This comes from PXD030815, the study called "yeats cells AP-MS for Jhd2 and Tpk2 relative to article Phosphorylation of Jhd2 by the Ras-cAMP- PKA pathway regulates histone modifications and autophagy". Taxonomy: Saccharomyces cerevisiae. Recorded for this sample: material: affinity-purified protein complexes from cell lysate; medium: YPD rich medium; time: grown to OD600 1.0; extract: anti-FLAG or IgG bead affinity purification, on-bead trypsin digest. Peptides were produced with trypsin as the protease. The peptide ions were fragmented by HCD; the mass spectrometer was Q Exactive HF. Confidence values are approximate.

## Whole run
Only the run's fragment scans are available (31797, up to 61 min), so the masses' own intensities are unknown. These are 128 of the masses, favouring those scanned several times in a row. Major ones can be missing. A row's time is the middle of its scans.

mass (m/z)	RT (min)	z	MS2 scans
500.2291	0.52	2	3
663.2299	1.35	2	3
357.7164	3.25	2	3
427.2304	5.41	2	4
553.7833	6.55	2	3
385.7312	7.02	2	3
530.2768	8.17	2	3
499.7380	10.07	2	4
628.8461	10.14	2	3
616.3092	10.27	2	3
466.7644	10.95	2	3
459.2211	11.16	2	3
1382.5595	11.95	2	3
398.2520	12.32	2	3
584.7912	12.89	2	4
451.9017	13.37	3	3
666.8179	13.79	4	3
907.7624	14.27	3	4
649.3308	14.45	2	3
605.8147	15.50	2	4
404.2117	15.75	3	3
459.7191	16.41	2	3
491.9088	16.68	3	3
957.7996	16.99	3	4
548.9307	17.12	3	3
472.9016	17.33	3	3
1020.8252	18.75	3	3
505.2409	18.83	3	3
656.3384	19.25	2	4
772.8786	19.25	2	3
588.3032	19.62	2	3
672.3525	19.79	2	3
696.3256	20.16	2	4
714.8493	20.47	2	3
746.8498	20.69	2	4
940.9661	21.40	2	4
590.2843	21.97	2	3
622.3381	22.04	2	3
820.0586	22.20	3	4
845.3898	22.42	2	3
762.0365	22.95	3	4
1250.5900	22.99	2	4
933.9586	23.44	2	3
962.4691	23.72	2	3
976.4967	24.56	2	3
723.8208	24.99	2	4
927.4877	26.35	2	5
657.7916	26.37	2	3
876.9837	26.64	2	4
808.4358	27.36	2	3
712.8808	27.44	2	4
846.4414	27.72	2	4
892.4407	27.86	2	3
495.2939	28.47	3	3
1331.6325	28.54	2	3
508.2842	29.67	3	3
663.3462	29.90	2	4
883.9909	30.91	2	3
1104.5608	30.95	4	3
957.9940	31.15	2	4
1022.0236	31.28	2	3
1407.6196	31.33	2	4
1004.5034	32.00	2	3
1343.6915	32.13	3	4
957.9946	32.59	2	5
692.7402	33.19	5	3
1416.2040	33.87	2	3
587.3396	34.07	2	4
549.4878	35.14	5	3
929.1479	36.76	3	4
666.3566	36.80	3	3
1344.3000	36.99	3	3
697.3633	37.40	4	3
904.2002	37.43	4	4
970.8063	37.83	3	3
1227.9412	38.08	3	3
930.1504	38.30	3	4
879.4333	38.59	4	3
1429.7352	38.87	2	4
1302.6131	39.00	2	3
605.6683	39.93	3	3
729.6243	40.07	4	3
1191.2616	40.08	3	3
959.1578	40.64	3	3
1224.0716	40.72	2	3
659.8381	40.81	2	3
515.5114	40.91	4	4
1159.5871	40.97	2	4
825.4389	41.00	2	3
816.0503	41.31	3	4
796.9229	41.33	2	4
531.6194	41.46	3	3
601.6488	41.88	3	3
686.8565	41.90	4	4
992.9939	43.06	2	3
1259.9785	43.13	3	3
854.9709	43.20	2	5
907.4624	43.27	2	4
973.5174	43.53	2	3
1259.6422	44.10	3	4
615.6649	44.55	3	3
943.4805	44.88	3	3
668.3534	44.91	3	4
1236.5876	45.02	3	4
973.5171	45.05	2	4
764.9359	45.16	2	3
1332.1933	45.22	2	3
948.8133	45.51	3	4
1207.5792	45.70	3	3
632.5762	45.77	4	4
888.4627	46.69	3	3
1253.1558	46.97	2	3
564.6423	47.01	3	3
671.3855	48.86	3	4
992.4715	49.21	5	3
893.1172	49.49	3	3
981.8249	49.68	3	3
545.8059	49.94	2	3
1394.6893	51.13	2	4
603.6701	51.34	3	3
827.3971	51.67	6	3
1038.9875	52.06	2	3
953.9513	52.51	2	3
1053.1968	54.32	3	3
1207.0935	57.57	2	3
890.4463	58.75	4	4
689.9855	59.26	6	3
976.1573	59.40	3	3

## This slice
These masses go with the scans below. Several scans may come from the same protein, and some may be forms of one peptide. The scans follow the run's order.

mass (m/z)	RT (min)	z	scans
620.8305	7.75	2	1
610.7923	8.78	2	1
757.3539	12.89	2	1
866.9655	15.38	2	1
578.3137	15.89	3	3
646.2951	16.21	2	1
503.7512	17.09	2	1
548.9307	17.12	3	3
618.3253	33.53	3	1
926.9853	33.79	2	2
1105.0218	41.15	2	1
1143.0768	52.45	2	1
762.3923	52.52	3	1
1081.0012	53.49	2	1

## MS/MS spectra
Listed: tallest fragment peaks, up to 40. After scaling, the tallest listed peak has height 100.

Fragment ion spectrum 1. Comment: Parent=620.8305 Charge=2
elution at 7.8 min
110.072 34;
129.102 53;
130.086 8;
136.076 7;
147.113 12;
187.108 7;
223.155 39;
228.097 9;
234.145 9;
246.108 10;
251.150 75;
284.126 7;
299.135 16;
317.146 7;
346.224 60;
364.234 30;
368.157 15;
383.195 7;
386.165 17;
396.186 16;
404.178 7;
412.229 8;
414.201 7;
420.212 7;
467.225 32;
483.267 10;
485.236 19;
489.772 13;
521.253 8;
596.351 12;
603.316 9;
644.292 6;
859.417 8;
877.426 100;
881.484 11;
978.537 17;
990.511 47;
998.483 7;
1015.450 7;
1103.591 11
Shortlist: {"HLIPSATTGESK": "99%"}
Source protein: Protein BMH1 (BMH1, P29311) (or a close relative)
Peak assignments:
ion	m/z
y9+	877.426
b2+	251.150
b3-H2O+	346.224
y1-H2O+	129.102
y10+	990.511
a2+	223.155
Imm-H	110.072
b3+	364.234
y1+	147.113
y11+	1103.591
y2+	234.145
y9-H2O+	859.417
y5+	521.253
y1-NH3+	130.086
y4+	420.212

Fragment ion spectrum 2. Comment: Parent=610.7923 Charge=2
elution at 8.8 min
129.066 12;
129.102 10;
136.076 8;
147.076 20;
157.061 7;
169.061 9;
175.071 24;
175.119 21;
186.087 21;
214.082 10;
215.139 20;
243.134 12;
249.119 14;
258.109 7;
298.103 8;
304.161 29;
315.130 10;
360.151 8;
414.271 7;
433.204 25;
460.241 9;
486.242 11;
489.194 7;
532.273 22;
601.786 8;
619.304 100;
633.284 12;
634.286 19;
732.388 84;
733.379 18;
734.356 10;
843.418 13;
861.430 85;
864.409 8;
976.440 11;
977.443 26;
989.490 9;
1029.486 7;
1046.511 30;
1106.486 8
Shortlist: {"SSGQELSVEER": "99%"}
Source protein: Protein BMH1 (BMH1, P29311) (or a close relative)
Peak assignments:
ion	m/z
y5+	619.304
y7+	861.430
y6+	732.388
y9+	1046.511
y2+	304.161
y3+	433.204
b2+	175.071
y4+	532.273
y1+	175.119
internal GQ	186.087
internal EL-CO	215.139
a2+	147.076
y7-H2O+	843.418
internal EL	243.134
y8-H2O++	486.242
b3-H2O+	214.082
internal GQE	315.130
y8+	989.490
b4+	360.151
prec-H2O++	601.786
internal QE	258.109
y9-NH3+	1029.486
b5+	489.194
b2-H2O+	157.061

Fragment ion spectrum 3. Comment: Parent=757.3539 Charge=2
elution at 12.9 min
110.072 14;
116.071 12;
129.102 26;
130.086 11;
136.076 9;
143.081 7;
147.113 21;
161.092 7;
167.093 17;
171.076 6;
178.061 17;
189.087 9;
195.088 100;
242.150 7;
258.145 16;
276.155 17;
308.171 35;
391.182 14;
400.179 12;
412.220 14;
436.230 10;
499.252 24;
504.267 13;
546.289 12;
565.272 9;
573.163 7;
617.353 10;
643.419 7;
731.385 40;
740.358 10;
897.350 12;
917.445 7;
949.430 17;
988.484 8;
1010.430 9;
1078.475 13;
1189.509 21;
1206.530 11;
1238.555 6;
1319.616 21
Shortlist: {"GHIQEGC[+57.0215]DILDEK": "99%"}
Source protein: IML2-like protein YKR018C (YKR018C, P36114) (or a close relative)
Peak assignments:
ion	m/z
b2+	195.088
b3+	308.171
y1-H2O+	129.102
y11+	1319.616
y1+	147.113
y10-NH3+	1189.509
y8+	949.430
a2+	167.093
y2+	276.155
y2-H2O+	258.145
y3+	391.182
Imm-H	110.072
y4+	504.267
y9+	1078.475
b8+	897.350
y10+	1206.530
y1-NH3+	130.086
y5+	617.353
b4+	436.230
b5+	565.272
b9+	1010.430
internal IQ	242.150
b11+	1238.555

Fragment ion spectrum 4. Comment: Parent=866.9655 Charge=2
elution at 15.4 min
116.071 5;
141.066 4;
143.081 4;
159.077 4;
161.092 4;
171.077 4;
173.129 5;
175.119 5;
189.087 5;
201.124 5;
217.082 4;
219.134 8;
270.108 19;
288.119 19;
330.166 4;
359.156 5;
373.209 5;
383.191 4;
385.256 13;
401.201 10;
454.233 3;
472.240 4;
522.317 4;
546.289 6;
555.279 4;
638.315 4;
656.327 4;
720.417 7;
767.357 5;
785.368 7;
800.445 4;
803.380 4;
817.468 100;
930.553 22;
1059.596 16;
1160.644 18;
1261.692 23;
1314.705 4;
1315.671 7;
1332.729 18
Shortlist: {"ASEIATTELPPTHPIR": "99%"}
Source protein: Protein BMH1 (BMH1, P29311) (or a close relative)
Peak assignments:
ion	m/z
y7+	817.468
y11+	1261.692
y8+	930.553
b3-H2O+	270.108
b3+	288.119
y12+	1332.729
y10+	1160.644
y9+	1059.596
y3+	385.256
b4+	401.201
y6+	720.417
b8-H2O+	785.368
a4+	373.209
y1+	175.119
internal SE-CO	189.087
b2-H2O+	141.066
y4+	522.317
b7-H2O+	656.327
y7-NH3+	800.445
b2+	159.077
internal SE	217.082
internal SEI	330.166
b6-H2O+	555.279
b8+	803.380
b4-H2O+	383.191
b5+	472.240
b5-H2O+	454.233

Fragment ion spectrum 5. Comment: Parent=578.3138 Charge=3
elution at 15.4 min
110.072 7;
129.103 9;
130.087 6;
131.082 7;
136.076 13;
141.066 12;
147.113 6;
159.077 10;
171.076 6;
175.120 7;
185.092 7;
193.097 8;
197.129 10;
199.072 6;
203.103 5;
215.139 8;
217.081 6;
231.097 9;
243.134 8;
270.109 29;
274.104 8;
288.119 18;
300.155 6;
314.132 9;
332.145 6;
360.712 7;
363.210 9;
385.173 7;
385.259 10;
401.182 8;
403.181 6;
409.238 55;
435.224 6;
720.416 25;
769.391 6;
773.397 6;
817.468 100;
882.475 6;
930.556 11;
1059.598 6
The same neutral mass as scan 4, at another charge and at about the same time. Shared peaks include that scan's b2+, b3+, y1+, y3+, y6+, y7+, y8+ and y9+.
Shortlist: {"ASEIATTELPPTHPIR": "99%"}
Source protein: Protein BMH1 (BMH1, P29311) (or a close relative)
Peak assignments:
ion	m/z
y7+	817.468
y7++	409.238
b3-H2O+	270.109
y6+	720.416
b3+	288.119
b2-H2O+	141.066
y8+	930.556
b2+	159.077
y3+	385.259
internal TE	231.097
internal EI-CO	215.139
internal EI	243.134
Imm-H	110.072
y6++	360.712
a2+	131.082
y1+	175.120
internal TT-H2O	185.092
internal ATTE	403.181
internal TTE	332.145
internal SE	217.081
y9+	1059.598
internal SE-H2O	199.072
internal TT	203.103

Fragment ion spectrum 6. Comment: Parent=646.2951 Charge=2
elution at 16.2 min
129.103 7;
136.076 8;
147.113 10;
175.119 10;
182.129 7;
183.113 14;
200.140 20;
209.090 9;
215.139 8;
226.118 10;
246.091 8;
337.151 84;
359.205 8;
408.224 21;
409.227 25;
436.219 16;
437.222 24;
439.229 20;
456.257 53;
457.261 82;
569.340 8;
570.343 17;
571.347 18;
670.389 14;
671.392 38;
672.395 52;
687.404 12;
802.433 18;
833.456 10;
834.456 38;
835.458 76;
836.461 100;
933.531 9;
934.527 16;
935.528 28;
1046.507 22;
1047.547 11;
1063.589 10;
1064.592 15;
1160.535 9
Shortlist: {"MNDEDANELIK": "85%", "something unlisted": "15%"}
Source protein: Ubiquitin-activating enzyme E1 1 (UBA1, P22515)
Peak assignments:
ion	m/z
y9+	1046.507
y7+	802.433
y6+	687.404
y1+	147.113
y10+	1160.535
b2+	246.091
y1-H2O+	129.103

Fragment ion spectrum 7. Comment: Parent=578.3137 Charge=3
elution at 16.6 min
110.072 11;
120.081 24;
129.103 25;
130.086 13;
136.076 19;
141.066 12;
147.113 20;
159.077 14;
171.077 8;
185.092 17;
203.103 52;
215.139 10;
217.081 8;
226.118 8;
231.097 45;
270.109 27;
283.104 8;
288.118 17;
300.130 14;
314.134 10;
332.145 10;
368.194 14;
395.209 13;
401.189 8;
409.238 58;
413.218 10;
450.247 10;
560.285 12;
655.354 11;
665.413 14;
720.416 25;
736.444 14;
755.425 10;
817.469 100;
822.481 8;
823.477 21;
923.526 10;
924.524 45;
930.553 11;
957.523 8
The same precursor as scan 5. The peaks in common include that scan's b2+, b3+, y6+, y7+, y7++ and y8+.
Shortlist: {"ASEIATTELPPTHPIR": "90%"}
Source protein: Protein BMH1 (BMH1, P29311) (or a close relative)
Peak assignments:
ion	m/z
y7+	817.469
y7++	409.238
b3-H2O+	270.109
y6+	720.416
b3+	288.118
b2+	159.077
b2-H2O+	141.066
Imm-H	110.072
y8+	930.553
internal TTE-H2O	314.134
internal TTE	332.145

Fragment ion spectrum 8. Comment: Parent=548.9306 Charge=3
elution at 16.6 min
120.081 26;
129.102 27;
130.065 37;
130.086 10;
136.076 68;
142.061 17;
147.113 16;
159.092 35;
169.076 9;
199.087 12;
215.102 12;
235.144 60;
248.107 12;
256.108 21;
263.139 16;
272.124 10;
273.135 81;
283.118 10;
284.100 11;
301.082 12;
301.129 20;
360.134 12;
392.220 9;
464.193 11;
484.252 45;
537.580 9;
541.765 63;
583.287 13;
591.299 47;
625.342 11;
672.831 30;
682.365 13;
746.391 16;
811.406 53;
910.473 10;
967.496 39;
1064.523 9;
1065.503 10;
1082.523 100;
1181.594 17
Shortlist: {"KTSMGRLM[+15.9949]FPM[+15.9949]DAK": "25%", "KTSM[+15.9949]GRLMFPM[+15.9949]DAK": "20%", "KTSM[+15.9949]GRLM[+15.9949]FPMDAK": "15%", "something unlisted": "40%"}
The site of the modification is ambiguous.
Source protein: Triacylglycerol lipase 4 (TGL4, P36165), if the peptide is right
Peak assignments (best match):
ion	m/z
b3++	159.092
y1-H2O+	129.102
Imm-F	120.081
y1+	147.113
b10++	583.287
y1-NH3+	130.086

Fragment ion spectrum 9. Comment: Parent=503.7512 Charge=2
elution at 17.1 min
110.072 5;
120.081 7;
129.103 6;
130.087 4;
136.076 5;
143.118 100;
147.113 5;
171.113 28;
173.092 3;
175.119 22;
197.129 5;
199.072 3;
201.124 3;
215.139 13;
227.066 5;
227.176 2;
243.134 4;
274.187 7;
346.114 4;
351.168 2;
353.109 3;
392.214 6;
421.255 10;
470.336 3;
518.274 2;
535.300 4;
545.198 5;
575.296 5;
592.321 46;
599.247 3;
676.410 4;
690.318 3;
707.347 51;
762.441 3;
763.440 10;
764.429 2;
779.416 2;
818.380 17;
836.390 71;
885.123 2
Shortlist: {"GLEDGNFVR": "99%"}
Source protein: Ubiquitin-activating enzyme E1 1 (UBA1, P22515)
Peak assignments:
ion	m/z
a2+	143.118
y7+	836.390
y6+	707.347
y5+	592.321
b2+	171.113
y1+	175.119
y7-H2O+	818.380
internal LE-CO	215.139
y3+	421.255
y2+	274.187
Imm-F	120.081
y5-NH3+	575.296
y4+	535.300
internal LE	243.134
y6-NH3+	690.318
y4-NH3+	518.274

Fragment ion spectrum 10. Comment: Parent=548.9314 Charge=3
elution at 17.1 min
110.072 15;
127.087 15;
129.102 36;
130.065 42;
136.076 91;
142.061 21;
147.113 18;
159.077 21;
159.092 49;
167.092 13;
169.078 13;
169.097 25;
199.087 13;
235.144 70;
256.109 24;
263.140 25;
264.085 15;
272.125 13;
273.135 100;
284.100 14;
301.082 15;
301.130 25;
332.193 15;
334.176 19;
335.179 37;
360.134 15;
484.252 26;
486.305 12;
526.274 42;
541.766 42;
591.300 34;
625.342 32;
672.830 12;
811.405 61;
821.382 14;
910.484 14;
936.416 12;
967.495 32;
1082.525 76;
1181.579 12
Shortlist: {"KTSM[+15.9949]GRLM[+15.9949]FPMDAK": "45%", "KTSM[+15.9949]GRLMFPM[+15.9949]DAK": "35%", "something unlisted": "20%"}
The site of the modification is ambiguous.
Source protein: Triacylglycerol lipase 4 (TGL4, P36165), if the peptide is right
Peak assignments (best match):
ion	m/z
b3++	159.092
y1-H2O+	129.102
b10++	591.300
y1+	147.113
y3++	167.092
b10+	1181.579

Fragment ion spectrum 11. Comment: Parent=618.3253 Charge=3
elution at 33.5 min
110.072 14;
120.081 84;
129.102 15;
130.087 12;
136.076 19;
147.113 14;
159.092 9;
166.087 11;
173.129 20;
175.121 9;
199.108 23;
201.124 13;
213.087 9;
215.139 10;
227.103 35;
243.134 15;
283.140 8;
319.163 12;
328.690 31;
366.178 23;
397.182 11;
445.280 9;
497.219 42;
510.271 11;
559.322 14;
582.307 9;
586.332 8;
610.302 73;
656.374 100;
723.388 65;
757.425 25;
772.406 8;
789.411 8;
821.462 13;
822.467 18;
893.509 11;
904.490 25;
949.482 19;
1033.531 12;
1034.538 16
Shortlist: {"IDHMIIPEFTPNANLK": "99%"}
Source protein: Ubiquitin-activating enzyme E1 1 (UBA1, P22515)
Peak assignments:
ion	m/z
y6+	656.374
Imm-F	120.081
b5+	610.302
b6+	723.388
b4+	497.219
internal PE	227.103
y6++	328.690
y7+	757.425
y8+	904.490
internal TP	199.108
b3+	366.178
b8+	949.482
y1-H2O+	129.102
Imm-H	110.072
y1+	147.113
y5+	559.322
a2+	201.124
y1-NH3+	130.087
y9+	1033.531
internal PNAN	397.182
internal PNANL	510.271
y4+	445.280
a5+	582.307
internal PNA	283.140

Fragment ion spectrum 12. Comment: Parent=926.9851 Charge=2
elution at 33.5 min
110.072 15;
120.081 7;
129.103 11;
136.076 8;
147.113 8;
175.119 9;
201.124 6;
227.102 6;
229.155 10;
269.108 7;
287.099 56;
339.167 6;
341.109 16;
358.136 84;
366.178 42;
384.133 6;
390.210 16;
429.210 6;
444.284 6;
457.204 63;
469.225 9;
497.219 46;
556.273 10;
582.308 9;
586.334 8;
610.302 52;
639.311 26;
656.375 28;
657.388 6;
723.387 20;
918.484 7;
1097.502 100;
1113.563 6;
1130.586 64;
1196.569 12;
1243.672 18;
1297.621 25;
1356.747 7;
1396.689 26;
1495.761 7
The same neutral mass as scan 11, in a different charge state and at about the same time. The peaks in common include that scan's b3+, b4+, b5+, b6+, y1+ and y6+.
Shortlist: {"IDHMIIPEFTPNANLK": "90%"}
Source protein: Ubiquitin-activating enzyme E1 1 (UBA1, P22515)
Peak assignments:
ion	m/z
y10+	1130.586
b5+	610.302
b4+	497.219
b3+	366.178
y6+	656.375
b6+	723.387
y11+	1243.672
Imm-H	110.072
y1-H2O+	129.103
a4+	469.225
a5+	582.308
y1+	147.113
Imm-F	120.081
y12+	1356.747
y10-NH3+	1113.563
a2+	201.124
internal DHM	384.133

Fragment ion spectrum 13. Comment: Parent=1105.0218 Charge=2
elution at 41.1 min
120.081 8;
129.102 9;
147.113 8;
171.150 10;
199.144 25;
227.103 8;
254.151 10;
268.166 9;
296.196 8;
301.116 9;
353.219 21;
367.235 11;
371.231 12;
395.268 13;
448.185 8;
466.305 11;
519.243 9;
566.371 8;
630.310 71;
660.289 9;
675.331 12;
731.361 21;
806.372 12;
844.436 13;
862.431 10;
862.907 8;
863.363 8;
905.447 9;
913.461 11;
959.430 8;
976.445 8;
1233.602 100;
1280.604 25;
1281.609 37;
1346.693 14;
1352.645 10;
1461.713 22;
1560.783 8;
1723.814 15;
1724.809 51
Shortlist: {"GGDAFNSVDIPYELTPEEQK": "99%"}
Source protein: IML2-like protein YKR018C (YKR018C, P36114) (or a close relative)
Peak assignments:
ion	m/z
y10+	1233.602
y5+	630.310
y12+	1461.713
y6+	731.361
y11+	1346.693
y7+	844.436
b4+	301.116
y1-H2O+	129.102
b10+	976.445
internal PE	227.103
b9+	863.363
y1+	147.113
b5+	448.185
Imm-F	120.081
y13+	1560.783

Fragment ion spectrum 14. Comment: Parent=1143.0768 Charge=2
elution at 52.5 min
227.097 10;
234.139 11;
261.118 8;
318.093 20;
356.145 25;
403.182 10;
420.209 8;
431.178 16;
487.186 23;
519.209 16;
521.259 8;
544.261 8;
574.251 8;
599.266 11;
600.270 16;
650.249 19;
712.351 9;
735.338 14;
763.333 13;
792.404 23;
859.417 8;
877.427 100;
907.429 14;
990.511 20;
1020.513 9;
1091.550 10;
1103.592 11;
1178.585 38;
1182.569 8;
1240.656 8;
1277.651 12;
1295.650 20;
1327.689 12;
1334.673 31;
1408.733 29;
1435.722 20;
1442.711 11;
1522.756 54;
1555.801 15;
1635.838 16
Compared with scan 1, the neutral mass is about 1044.49 Da heavier. Recurring here: scan 1's y4+, y5+, y9+, y10+ and y11+. Shifted by that mass: that scan's b2+ to 1295.650 (b12+ here), b3+ to 1408.733 (b13+ here).
Shortlist: {"SDDILSVLDSHLIPSATTGESK": "99%"}
Source protein: Protein BMH1 (BMH1, P29311) (or a close relative)
Peak assignments:
ion	m/z
y9+	877.427
b13+	1408.733
y10+	990.511
b3+	318.093
b12+	1295.650
b4+	431.178
y15+	1555.801
y13+	1327.689
y14+	1442.711
y11+	1103.592
y4-NH3+	403.182
b7-H2O+	712.351
y5+	521.259
b11+	1182.569
y4+	420.209
y9-H2O+	859.417
y12+	1240.656
b5+	544.261

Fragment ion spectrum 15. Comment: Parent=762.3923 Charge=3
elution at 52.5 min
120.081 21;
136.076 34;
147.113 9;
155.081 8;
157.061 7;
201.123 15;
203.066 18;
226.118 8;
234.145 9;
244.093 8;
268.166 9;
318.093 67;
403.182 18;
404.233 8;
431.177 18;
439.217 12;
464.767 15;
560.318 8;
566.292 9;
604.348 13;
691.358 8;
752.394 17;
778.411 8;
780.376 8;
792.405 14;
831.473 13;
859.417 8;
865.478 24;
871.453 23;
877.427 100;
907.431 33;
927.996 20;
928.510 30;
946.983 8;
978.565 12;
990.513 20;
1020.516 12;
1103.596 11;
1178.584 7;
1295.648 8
Same neutral mass as scan 14, in a different charge state and at about the same time. Shared peaks include that scan's b3+, b4+, b12+, y9+, y10+ and y11+.
Shortlist: {"SDDILSVLDSHLIPSATTGESK": "99%"}
Source protein: Protein BMH1 (BMH1, P29311) (or a close relative)
Peak assignments:
ion	m/z
y9+	877.427
b3+	318.093
y17++	871.453
y10+	990.513
y18++	927.996
y4-NH3+	403.182
b4+	431.177
b2+	203.066
internal LS	201.123
y9++	439.217
y11+	1103.596
y1+	147.113
y2+	234.145
b12+	1295.648
y8+	780.376
y9-H2O+	859.417

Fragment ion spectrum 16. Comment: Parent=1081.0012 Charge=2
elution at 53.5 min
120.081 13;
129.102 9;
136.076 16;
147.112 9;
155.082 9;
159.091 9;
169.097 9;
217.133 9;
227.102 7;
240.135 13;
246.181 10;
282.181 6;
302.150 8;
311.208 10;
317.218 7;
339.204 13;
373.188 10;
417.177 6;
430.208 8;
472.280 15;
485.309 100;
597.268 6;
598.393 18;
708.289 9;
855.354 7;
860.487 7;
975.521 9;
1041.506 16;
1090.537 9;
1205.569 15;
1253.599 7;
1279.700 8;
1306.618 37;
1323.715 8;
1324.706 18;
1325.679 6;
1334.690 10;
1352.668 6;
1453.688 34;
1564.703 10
Shortlist: {"YDGPFQFTDDDFDIPAAVK": "90%"}
Source protein: IML2-like protein YKR018C (YKR018C, P36114) (or a close relative)
Peak assignments:
ion	m/z
y5+	485.309
y12+	1306.618
y13+	1453.688
y6+	598.393
Imm-Y	136.076
y11+	1205.569
Imm-F	120.081
internal PAA	240.135
internal PAAV	339.204
internal PFQ	373.188
y14-NH3+	1564.703
y2+	246.181
y1+	147.112
y10+	1090.537
internal GP	155.082
y9+	975.521
y1-H2O+	129.102
internal PA	169.097
internal GPF	302.150
internal GPFQ	430.208
y8+	860.487
y3+	317.218
internal DGPF	417.177
internal IPA	282.181

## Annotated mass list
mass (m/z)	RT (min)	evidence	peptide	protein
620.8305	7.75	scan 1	HLIPSATTGESK	BMH1 (or a close relative)
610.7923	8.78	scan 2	SSGQELSVEER	BMH1 (or a close relative)
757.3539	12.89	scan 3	GHIQEGC[+57.0215]DILDEK	YKR018C (or a close relative)
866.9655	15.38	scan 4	ASEIATTELPPTHPIR	BMH1 (or a close relative)
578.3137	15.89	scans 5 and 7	ASEIATTELPPTHPIR	BMH1 (or a close relative)
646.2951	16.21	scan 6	MNDEDANELIK	UBA1
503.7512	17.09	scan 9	GLEDGNFVR	UBA1
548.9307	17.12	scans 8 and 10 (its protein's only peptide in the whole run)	KTSM[+15.9949]GRLM[+15.9949]FPMDAK (only a guess)	TGL4, if the peptide is right (rests on one peptide)
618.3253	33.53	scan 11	IDHMIIPEFTPNANLK	UBA1
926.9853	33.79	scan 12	IDHMIIPEFTPNANLK	UBA1
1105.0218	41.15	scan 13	GGDAFNSVDIPYELTPEEQK	YKR018C (or a close relative)
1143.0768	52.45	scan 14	SDDILSVLDSHLIPSATTGESK	BMH1 (or a close relative)
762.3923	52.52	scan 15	SDDILSVLDSHLIPSATTGESK	BMH1 (or a close relative)
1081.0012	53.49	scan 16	YDGPFQFTDDDFDIPAAVK	YKR018C (or a close relative)

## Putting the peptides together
- Scans 1, 2, 4, 5, 7, 14 and 15: 4 peptides of Protein BMH1 (BMH1, P29311). These scans cover residues 33-43, 99-120 and 157-172 of its 267 residues. Each could also come from a close relative.
- Scans 3, 13 and 16: 3 peptides of IML2-like protein YKR018C (YKR018C, P36114). These scans cover residues 200-219, 354-372 and 630-642 of its 725 residues. Each could also come from a close relative.
- Scans 6, 9, 11 and 12: 3 peptides of Ubiquitin-activating enzyme E1 1 (UBA1, P22515). These scans cover residues 204-212, 314-324 and 762-777 of its 1024 residues.